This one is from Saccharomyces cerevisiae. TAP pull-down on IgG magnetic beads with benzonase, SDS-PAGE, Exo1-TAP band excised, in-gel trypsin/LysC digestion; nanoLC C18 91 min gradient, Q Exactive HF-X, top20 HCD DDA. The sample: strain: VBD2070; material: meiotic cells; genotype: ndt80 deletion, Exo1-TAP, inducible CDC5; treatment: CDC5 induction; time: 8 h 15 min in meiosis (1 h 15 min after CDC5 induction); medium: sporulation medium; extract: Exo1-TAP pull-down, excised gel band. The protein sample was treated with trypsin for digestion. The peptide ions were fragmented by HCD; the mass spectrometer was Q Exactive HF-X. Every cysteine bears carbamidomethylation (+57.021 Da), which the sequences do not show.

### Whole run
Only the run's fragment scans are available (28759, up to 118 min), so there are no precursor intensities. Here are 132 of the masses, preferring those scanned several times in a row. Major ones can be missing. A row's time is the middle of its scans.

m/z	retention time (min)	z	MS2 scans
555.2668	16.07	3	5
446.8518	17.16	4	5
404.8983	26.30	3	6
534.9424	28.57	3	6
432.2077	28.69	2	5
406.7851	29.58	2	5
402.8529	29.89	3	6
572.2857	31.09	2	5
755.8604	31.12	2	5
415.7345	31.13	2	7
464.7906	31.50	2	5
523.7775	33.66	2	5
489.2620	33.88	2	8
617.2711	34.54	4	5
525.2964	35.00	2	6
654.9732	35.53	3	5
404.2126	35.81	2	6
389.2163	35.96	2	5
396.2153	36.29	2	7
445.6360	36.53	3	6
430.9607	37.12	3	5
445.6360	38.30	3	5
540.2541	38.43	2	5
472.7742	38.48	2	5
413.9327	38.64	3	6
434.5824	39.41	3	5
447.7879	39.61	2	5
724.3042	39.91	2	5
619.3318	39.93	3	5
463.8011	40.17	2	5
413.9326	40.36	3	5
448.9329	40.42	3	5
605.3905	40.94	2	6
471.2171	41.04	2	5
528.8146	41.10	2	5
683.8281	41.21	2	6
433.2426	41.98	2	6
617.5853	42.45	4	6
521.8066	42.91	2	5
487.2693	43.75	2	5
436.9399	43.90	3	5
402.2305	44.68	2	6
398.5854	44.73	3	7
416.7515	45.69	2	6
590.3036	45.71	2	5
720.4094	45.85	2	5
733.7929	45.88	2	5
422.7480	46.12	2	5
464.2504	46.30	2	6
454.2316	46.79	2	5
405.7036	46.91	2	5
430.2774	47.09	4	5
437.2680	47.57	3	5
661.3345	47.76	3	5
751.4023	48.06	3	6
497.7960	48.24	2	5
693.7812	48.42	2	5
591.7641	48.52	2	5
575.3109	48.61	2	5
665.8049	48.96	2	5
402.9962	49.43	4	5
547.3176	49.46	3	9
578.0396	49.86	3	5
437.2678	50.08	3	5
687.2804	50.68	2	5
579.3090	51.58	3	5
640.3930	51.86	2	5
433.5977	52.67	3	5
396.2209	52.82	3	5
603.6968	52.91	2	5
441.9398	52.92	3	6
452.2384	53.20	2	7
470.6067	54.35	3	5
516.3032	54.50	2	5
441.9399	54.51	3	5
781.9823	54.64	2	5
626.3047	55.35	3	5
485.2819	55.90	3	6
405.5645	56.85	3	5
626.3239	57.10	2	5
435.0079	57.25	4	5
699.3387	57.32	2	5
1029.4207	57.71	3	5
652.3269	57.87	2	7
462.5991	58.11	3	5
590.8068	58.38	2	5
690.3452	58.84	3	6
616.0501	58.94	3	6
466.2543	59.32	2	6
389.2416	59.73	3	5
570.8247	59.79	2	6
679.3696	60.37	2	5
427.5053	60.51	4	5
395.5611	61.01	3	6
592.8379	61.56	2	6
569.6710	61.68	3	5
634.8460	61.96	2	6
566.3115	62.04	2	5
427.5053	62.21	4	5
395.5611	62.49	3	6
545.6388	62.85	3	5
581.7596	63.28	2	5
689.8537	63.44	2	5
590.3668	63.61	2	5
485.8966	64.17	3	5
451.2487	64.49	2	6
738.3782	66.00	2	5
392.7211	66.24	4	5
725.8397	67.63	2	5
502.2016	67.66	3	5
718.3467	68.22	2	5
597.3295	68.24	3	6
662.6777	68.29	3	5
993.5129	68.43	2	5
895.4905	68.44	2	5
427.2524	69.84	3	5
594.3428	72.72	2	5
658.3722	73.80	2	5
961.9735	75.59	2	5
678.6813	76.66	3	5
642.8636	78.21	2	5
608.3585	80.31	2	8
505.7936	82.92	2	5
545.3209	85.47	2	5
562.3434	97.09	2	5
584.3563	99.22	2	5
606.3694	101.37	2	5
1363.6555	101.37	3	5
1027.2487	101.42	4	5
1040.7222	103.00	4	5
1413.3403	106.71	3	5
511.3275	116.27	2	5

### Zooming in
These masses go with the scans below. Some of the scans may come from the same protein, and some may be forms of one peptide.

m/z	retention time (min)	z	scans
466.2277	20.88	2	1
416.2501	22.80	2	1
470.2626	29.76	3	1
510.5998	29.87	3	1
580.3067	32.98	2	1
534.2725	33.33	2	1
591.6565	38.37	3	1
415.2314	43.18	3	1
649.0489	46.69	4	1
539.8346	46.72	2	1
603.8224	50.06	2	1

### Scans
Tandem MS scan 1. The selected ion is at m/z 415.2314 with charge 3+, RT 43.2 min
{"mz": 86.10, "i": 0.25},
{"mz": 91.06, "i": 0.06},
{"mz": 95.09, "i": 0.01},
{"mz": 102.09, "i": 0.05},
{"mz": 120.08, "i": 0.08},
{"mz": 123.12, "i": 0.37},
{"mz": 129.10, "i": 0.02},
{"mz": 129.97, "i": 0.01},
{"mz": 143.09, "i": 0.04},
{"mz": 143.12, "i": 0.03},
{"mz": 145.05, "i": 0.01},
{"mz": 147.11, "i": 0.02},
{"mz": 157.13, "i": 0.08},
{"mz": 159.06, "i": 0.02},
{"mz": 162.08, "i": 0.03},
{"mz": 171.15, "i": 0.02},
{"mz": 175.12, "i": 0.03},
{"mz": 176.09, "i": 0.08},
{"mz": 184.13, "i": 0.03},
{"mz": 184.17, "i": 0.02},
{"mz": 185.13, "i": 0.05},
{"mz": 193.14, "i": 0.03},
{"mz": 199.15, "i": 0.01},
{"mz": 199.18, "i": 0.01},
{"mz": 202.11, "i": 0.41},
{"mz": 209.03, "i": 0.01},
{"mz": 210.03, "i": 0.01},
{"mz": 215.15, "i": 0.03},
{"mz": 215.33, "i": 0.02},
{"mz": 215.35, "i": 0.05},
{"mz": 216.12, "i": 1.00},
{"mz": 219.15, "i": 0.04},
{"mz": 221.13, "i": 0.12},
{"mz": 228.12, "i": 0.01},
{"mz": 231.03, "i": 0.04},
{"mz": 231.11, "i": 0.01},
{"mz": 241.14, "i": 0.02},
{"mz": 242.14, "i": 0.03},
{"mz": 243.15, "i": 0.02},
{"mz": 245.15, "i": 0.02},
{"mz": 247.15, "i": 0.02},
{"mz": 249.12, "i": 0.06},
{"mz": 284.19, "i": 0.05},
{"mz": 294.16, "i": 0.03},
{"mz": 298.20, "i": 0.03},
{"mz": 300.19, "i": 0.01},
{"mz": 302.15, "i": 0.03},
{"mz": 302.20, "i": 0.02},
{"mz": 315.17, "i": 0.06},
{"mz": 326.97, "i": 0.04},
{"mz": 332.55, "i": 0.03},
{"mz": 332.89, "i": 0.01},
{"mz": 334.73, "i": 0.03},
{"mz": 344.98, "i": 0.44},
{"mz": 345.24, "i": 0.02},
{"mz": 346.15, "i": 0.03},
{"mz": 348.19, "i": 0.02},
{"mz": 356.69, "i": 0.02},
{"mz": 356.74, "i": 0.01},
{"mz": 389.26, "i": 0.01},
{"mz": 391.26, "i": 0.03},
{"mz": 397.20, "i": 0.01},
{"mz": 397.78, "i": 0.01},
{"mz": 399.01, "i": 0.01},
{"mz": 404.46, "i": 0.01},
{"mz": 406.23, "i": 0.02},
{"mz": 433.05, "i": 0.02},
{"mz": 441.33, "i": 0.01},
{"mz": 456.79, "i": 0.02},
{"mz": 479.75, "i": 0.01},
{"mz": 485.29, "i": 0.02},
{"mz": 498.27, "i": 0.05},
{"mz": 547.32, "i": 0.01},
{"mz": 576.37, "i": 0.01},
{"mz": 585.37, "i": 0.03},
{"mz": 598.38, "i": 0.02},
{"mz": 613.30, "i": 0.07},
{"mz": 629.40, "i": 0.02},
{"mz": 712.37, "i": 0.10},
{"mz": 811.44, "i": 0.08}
Match: LATFVVDSHVR [very strong, 99%]
Annotated peaks: y1 175.12; y4 498.27; y5 613.30; y6 712.37; y6^2+ 356.69; y7 811.44; y7^2+ 406.23; y8^2+ 479.75; b2 185.13; a2 157.13; imm(L/I) 86.10; imm(F) 120.08

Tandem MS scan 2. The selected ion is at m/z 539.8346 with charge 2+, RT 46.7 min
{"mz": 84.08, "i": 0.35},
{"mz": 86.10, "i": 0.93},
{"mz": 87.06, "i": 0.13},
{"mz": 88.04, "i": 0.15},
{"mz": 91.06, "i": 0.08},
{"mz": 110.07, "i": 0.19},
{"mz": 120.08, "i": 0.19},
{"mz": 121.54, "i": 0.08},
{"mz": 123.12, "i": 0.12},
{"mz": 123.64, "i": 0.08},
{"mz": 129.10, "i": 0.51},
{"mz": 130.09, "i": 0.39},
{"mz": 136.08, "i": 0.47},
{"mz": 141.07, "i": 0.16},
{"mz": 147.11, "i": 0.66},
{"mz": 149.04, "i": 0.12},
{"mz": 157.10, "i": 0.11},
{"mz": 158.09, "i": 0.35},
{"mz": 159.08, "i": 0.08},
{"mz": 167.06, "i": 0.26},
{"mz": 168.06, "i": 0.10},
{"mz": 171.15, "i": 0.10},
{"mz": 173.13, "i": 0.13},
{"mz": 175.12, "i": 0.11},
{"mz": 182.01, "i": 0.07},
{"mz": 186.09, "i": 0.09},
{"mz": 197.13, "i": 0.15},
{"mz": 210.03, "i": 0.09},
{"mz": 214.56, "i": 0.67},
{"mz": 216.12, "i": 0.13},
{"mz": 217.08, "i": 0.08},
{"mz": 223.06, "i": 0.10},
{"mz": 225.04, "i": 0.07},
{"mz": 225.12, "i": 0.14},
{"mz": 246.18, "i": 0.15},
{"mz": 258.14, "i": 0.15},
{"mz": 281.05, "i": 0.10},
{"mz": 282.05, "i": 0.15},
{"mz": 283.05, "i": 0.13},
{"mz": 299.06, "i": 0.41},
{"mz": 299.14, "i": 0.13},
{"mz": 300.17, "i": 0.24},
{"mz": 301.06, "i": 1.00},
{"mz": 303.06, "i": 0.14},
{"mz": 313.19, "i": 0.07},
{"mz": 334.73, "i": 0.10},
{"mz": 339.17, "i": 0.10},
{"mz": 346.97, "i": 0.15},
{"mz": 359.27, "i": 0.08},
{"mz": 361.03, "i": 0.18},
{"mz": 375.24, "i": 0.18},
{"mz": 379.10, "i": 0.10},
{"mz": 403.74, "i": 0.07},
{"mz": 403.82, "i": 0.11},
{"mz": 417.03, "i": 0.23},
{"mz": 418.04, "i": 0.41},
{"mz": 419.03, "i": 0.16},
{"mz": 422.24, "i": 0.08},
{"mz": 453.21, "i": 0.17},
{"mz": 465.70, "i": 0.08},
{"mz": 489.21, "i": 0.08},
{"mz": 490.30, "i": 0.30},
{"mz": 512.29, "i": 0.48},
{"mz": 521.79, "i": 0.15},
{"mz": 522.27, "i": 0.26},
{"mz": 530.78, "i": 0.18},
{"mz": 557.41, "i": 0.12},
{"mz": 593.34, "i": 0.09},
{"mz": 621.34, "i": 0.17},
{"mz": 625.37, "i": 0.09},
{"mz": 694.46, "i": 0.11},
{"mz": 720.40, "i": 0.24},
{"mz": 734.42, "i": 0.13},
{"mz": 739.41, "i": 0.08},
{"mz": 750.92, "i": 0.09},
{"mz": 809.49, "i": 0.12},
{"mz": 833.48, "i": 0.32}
Match: VGLDHVVLVK [very strong, 99%]
Annotated peaks: y1 147.11; y2 246.18; y3 359.27; y5 557.41; y6 694.46; y7 809.49; y9^2+ 490.30; b2 157.10; b5 522.27; b6 621.34; b7 720.40; b8 833.48; y1-NH3 130.09; a2 129.10; a6 593.34; imm(K-NH3) 84.08; imm(L/I) 86.10; imm(D) 88.04; imm(H) 110.07

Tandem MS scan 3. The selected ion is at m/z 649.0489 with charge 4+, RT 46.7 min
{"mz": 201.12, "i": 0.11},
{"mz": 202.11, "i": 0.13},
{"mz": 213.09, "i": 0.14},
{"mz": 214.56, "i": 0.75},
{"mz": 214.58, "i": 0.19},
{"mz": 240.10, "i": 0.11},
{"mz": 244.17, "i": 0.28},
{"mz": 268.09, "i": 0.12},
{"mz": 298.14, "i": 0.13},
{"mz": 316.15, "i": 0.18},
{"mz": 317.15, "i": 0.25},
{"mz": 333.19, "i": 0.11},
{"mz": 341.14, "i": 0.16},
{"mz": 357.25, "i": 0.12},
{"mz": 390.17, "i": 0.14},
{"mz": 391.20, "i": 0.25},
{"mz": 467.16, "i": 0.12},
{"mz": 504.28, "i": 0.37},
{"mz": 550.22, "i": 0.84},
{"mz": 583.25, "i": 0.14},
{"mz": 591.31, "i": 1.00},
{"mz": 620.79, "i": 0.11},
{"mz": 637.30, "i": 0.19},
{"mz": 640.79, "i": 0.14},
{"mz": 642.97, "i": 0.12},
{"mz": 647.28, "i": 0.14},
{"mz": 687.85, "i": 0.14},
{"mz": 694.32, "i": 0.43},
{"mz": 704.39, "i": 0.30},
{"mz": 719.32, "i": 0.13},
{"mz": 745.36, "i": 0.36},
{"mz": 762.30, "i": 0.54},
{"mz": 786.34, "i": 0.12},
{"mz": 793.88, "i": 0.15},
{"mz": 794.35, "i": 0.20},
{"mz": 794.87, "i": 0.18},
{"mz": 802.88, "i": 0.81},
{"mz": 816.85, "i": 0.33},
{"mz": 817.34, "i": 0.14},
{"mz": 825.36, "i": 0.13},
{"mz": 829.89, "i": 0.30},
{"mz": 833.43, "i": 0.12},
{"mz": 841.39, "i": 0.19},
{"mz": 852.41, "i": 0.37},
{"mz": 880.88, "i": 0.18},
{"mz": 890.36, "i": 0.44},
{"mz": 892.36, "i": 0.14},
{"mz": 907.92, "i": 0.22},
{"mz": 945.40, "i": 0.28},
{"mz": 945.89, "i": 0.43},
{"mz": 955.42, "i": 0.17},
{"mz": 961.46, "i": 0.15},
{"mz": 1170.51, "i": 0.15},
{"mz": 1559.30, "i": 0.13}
Match: DRYDPDQVDDREQQELSLSER [very strong, 99%]
Annotated peaks: y3 391.20; y4 504.28; y5 591.31; y6 704.39; y7 833.43; y11^2+ 687.85; y12^2+ 745.36; y13^2+ 802.88; y14^2+ 852.41; b4 550.22; b5 647.28; b6 762.30; b7 890.36; b13^2+ 816.85; b14^2+ 880.88; b15^2+ 945.40; y13-H2O^2+ 793.88; y15-NH3^2+ 907.92; LS internal 201.12; DP internal 213.09; b15^2+ isotope 945.89

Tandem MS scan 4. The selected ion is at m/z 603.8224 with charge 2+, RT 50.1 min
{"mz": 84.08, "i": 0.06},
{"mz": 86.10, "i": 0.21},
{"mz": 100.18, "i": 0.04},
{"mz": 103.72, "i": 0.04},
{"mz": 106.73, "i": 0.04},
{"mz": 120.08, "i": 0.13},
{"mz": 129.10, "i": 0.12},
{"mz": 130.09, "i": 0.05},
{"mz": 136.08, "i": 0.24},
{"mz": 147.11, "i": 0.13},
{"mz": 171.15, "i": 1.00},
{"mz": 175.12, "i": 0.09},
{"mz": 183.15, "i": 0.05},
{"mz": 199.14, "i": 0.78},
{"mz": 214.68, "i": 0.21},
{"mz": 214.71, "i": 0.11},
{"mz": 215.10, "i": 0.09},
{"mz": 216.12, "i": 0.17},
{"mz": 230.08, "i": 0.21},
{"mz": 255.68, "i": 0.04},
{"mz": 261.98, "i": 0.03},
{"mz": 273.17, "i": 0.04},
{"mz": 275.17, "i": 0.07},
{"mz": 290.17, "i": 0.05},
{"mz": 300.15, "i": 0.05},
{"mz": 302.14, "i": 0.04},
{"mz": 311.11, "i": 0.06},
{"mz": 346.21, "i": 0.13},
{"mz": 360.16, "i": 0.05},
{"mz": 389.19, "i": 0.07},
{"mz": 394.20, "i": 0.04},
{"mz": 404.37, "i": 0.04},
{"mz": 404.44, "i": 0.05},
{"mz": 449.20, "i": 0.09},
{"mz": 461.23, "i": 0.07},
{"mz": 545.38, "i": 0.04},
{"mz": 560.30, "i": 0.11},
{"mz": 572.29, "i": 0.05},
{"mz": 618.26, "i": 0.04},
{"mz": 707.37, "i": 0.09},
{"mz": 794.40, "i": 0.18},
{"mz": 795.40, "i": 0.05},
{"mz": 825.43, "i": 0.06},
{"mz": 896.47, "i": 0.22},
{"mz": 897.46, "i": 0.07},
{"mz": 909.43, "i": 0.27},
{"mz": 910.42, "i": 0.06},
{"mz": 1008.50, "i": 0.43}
Match: VVVDSFVDAQK [very strong, 99%]
Annotated peaks: y1 147.11; y2 275.17; y3 346.21; y4 461.23; y5 560.30; y6 707.37; y7 794.40; y8 909.43; y9 1008.50; b2 199.14; y1-H2O 129.10; y1-NH3 130.09; y7-NH3^2+ 389.19; a2 171.15; VD internal 215.10; VDSF internal 449.20; imm(K-NH3) 84.08; imm(F) 120.08

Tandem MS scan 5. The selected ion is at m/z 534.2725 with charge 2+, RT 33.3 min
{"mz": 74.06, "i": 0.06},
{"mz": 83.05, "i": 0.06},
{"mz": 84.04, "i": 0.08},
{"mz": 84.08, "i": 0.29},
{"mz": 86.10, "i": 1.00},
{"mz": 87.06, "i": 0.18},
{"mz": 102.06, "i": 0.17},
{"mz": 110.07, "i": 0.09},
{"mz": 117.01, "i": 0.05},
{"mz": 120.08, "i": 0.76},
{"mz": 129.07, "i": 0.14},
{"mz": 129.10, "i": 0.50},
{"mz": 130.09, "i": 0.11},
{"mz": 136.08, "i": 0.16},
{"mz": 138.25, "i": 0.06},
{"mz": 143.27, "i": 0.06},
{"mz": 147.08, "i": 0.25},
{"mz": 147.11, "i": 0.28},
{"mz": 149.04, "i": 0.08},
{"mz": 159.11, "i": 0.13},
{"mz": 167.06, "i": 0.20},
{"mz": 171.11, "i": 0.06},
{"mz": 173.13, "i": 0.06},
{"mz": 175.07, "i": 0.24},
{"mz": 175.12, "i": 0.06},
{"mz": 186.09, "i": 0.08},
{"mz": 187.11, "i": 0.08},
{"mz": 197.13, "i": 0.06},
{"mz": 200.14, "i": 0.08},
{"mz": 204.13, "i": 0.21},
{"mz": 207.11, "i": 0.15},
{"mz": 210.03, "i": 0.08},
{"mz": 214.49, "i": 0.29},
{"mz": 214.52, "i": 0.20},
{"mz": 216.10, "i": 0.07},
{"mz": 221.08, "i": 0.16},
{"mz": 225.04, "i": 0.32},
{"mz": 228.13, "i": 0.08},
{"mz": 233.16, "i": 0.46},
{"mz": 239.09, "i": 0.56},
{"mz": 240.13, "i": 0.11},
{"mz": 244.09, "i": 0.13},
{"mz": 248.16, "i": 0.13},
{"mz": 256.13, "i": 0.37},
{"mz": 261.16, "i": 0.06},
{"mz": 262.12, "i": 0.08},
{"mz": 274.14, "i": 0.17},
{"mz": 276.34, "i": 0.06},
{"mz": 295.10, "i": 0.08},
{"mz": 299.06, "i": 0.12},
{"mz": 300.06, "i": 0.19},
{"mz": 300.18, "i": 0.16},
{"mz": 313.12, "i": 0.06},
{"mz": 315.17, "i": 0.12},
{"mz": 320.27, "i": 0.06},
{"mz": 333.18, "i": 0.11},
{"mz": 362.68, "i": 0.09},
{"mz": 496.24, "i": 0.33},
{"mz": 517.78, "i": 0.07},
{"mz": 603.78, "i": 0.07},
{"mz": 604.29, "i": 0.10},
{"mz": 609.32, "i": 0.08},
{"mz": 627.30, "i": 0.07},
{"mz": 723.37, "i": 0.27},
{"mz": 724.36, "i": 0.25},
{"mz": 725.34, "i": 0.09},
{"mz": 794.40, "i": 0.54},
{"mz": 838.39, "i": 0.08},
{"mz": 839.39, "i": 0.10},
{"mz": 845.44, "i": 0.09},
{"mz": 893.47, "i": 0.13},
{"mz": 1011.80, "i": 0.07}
Match: SSVANIYEGK [very strong, 99%]
Annotated peaks: y1 147.11; y2 204.13; y3 333.18; y4 496.24; y5 609.32; y6 723.37; y7 794.40; y8 893.47; b2 175.07; b3 274.14; y1-H2O 129.10; y1-NH3 130.09; y2-NH3 187.11; y3-H2O 315.17; b3-H2O 256.13; a2 147.08; imm(E-H2O) 84.04; imm(K-NH3) 84.08; imm(L/I) 86.10; imm(N) 87.06; imm(E) 102.06; imm(Y) 136.08

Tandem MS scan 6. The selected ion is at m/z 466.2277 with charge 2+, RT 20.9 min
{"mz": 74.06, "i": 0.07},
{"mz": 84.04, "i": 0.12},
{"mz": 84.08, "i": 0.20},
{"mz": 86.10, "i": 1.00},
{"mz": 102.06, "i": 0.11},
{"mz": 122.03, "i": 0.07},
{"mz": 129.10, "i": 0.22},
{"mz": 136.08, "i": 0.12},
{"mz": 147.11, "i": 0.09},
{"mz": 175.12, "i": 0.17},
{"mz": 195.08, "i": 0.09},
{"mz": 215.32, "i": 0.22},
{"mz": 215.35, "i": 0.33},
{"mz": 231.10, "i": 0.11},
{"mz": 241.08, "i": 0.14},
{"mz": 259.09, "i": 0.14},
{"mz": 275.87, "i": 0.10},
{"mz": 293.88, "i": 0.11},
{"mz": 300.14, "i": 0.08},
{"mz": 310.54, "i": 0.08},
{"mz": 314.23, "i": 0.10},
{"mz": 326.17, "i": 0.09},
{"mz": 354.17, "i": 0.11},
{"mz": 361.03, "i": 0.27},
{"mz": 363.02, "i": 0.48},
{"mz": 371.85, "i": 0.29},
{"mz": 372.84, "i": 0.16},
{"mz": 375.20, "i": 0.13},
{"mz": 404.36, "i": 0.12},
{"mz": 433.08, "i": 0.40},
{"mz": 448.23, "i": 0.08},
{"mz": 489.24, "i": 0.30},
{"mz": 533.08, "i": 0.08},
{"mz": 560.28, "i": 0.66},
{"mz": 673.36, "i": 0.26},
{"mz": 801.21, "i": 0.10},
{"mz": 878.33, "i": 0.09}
Match: EEIANAER [very strong, 99%]
Annotated peaks: y1 175.12; y3 375.20; y4 489.24; y5 560.28; y6 673.36; b2 259.09; b2-H2O 241.08; b3-H2O 354.17; a1 102.06; a2 231.10; imm(E-H2O) 84.04; imm(L/I) 86.10

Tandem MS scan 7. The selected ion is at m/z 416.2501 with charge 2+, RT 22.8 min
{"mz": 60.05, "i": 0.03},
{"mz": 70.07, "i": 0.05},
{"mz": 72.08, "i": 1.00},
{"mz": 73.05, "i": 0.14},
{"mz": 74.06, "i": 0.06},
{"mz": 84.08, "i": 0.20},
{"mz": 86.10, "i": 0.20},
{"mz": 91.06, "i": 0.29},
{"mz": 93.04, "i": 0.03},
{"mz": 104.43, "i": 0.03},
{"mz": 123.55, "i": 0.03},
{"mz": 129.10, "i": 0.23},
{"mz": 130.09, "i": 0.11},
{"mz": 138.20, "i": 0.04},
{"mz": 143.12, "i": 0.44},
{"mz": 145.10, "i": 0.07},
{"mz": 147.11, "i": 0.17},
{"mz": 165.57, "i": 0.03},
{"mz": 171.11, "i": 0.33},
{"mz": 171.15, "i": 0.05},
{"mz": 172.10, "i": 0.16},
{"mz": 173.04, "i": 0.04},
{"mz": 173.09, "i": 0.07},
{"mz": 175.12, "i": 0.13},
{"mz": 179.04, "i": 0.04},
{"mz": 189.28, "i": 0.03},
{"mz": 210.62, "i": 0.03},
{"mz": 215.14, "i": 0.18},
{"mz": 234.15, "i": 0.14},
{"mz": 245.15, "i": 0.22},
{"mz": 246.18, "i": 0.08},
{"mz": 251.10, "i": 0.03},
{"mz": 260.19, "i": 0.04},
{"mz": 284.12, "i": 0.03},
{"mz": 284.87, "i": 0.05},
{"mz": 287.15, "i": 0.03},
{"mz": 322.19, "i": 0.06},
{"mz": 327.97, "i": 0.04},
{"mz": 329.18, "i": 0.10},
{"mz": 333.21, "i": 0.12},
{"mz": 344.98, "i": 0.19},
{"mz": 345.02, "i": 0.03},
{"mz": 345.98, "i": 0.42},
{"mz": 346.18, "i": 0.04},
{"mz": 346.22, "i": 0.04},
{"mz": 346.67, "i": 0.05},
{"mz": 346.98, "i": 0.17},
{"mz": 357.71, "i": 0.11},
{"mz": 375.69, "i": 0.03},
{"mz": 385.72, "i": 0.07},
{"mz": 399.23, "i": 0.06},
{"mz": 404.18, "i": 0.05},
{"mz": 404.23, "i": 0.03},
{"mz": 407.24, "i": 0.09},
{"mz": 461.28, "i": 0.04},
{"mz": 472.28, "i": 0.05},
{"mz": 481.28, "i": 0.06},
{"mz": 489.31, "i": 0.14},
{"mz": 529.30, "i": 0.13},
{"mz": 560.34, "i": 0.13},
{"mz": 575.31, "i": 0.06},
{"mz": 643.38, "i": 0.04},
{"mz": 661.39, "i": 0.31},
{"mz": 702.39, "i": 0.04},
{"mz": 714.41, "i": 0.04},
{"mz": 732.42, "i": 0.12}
Match: VATAGVVSK [very strong, 99%]
Annotated peaks: y1 147.11; y2 234.15; y3 333.21; y5 489.31; y6 560.34; y7 661.39; y8 732.42; b2 171.11; y1-H2O 129.10; y1-NH3 130.09; y5-NH3 472.28; y7-H2O 643.38; y7-H2O^2+ 322.19; y8-H2O 714.41; y8-H2O^2+ 357.71; b6-H2O 481.28; a2 143.12; prec-H2O^2+ 407.24; AT-CO internal 145.10; AT internal 173.09; TAGV internal 329.18; imm(S) 60.05; imm(V) 72.08; imm(T) 74.06; imm(K-NH3) 84.08

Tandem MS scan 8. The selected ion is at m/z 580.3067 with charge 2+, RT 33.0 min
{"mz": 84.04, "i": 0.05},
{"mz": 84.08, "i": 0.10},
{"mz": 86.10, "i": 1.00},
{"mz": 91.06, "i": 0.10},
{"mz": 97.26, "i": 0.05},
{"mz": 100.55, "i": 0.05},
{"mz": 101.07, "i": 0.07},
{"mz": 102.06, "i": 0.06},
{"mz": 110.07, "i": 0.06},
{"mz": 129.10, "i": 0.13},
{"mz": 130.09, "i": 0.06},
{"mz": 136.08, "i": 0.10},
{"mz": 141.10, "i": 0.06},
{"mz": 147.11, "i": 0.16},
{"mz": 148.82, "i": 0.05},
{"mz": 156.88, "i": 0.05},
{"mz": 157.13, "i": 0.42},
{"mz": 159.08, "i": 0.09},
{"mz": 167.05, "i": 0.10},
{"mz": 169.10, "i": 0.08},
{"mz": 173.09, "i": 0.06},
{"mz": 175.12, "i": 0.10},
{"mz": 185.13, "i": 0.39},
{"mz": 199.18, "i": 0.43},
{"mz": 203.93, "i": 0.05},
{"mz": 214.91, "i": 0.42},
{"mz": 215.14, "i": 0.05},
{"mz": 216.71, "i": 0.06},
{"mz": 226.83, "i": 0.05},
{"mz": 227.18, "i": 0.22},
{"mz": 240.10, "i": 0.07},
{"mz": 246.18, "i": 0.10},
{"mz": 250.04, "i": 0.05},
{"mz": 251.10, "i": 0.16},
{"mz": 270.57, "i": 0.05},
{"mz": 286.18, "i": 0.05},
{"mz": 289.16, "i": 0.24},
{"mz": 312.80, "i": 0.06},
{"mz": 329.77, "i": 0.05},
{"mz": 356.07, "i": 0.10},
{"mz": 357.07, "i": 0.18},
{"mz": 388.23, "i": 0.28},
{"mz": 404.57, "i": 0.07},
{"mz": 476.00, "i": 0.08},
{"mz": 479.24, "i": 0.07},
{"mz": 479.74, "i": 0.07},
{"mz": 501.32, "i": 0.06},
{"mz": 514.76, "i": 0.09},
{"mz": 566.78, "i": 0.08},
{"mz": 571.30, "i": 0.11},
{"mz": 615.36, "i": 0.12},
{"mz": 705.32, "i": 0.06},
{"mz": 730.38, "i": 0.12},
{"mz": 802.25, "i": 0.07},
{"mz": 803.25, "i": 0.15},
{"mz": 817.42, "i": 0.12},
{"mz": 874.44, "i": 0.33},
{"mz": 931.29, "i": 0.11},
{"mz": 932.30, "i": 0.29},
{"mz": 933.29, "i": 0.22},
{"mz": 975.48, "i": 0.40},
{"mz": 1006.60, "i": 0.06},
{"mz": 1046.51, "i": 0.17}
Match: IATGSDNIVGGR [very strong, 99%]
Annotated peaks: y1 175.12; y3 289.16; y4 388.23; y5 501.32; y6 615.36; y7 730.38; y8 817.42; y9 874.44; y10 975.48; y11 1046.51; b2 185.13; b3 286.18; y10-H2O^2+ 479.24; y10-NH3^2+ 479.74; y11-H2O^2+ 514.76; a2 157.13; prec-H2O^2+ 571.30; TG internal 159.08; AT internal 173.09; imm(L/I) 86.10

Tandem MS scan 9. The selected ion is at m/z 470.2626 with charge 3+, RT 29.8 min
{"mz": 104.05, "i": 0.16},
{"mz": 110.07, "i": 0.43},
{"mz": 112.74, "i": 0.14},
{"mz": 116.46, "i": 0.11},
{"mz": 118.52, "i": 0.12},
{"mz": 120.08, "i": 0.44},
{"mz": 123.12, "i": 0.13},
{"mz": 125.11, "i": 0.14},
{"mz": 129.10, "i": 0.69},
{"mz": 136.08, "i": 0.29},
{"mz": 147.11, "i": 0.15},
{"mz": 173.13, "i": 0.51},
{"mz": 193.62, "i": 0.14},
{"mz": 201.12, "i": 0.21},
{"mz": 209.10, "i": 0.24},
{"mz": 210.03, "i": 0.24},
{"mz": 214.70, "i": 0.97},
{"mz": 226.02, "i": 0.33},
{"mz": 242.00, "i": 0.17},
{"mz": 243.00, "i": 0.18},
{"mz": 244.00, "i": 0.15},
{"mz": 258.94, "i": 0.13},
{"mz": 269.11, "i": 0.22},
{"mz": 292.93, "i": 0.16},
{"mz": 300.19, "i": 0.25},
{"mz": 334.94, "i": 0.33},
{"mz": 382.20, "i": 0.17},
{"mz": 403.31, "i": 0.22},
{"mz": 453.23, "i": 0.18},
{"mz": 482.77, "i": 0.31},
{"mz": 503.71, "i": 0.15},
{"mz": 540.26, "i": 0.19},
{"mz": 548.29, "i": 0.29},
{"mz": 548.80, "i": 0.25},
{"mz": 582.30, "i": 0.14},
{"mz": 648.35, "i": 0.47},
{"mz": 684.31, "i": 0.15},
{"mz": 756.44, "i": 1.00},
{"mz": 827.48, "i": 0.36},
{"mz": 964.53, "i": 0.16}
Match: LSIMHAPSARPTK [very strong, 99%]
Annotated peaks: y1 147.11; y7 756.44; y8 827.48; y9 964.53; y9^2+ 482.77; y10^2+ 548.29; y12^2+ 648.35; b2 201.12; b5 582.30; y1-H2O 129.10; a2 173.13; IMHA internal 453.23; imm(M) 104.05; imm(H) 110.07

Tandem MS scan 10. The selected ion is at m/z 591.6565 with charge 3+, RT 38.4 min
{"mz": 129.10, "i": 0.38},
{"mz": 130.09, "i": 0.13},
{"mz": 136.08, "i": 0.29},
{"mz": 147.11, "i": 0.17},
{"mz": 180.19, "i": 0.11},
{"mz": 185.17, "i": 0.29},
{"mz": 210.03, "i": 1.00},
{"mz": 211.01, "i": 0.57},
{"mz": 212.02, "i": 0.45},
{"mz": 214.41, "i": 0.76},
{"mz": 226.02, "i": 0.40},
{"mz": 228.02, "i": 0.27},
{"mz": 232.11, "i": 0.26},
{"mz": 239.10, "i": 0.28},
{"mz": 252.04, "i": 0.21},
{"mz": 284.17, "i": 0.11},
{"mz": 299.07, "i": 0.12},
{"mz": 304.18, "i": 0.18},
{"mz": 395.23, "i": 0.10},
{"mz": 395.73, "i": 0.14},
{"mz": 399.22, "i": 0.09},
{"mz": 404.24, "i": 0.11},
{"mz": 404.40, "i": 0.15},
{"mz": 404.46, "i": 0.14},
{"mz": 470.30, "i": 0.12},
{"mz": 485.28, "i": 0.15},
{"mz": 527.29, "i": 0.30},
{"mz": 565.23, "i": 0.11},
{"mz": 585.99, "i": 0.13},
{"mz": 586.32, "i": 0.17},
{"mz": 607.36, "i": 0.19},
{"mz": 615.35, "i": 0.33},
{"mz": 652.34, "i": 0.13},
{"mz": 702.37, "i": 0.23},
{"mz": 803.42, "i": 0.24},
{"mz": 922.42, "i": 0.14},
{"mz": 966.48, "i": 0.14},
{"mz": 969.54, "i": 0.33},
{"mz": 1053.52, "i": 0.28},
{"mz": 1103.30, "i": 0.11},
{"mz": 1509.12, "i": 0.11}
Match: KEVIHLSYTSPNSGIK [very strong, 99%]
Annotated peaks: y1 147.11; y6 615.35; y7 702.37; y8 803.42; y9 966.48; y10 1053.52; y12^2+ 652.34; b4 470.30; b5 607.36; b5^2+ 304.18; b7^2+ 404.24; y1-H2O 129.10; y1-NH3 130.09; b7-H2O^2+ 395.23; b7-NH3^2+ 395.73; b9-H2O^2+ 527.29; imm(Y) 136.08

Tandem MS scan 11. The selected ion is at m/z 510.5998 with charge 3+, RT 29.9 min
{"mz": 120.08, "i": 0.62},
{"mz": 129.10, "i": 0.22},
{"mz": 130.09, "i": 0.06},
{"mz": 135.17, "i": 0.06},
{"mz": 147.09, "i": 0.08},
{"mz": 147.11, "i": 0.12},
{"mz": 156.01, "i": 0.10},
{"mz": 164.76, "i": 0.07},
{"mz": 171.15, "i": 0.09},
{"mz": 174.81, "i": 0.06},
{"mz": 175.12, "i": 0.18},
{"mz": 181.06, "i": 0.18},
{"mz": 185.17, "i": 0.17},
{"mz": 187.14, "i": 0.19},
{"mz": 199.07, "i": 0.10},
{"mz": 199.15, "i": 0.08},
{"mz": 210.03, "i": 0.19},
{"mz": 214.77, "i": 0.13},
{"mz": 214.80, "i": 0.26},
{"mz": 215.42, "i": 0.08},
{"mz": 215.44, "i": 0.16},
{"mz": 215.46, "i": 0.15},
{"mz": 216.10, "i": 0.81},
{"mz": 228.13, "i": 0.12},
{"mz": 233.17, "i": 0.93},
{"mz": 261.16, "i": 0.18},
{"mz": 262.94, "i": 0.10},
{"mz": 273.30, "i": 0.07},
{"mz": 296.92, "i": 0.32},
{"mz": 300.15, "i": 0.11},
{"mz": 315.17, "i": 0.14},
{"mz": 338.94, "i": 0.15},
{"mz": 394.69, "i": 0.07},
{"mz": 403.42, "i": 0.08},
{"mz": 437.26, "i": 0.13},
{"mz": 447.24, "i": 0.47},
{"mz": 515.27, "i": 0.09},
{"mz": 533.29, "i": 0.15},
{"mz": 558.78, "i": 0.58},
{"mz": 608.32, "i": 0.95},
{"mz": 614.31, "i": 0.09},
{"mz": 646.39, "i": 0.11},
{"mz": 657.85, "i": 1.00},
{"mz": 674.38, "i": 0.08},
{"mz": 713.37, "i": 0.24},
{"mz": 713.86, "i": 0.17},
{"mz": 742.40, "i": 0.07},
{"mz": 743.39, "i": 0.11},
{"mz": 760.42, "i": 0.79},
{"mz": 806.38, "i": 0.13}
Match: SQVVSNNPEMIRR [strong, 90%]
Annotated peaks: y1 175.12; y8^2+ 515.27; y9^2+ 558.78; y10^2+ 608.32; y11^2+ 657.85; b2 216.10; b3 315.17; y12-NH3^2+ 713.37; b2-NH3 199.07

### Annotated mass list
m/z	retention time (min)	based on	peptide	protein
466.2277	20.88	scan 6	EEIANAER	RPG1
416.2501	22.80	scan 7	VATAGVVSK	PDH1
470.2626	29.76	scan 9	LSIMHAPSARPTK	ACH1
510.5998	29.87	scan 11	SQVVSNNPEMIRR	ACH1
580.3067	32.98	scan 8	IATGSDNIVGGR	RAD54
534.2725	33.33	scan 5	SSVANIYEGK	NAB6
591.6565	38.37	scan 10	KEVIHLSYTSPNSGIK	SEC31
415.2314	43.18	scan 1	LATFVVDSHVR	MCM2
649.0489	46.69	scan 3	DRYDPDQVDDREQQELSLSER	MCM2
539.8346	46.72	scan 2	VGLDHVVLVK	PDH1
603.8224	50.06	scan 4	VVVDSFVDAQK	MCM2

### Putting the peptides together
- Scans 1, 3 and 4: 3 peptides of DNA replication licensing factor MCM2 (MCM2, P29469). These scans cover residues 89-109, 695-705 and 840-850 of its 868 residues.
- Scans 2 and 7: 2 peptides of Probable 2-methylcitrate dehydratase (PDH1, Q12428). These scans cover residues 195-213 of its 516 residues.
- Scans 9 and 11: 2 peptides of Acetyl-CoA hydrolase (ACH1, P32316). These scans cover residues 350-362 and 406-418 of its 526 residues.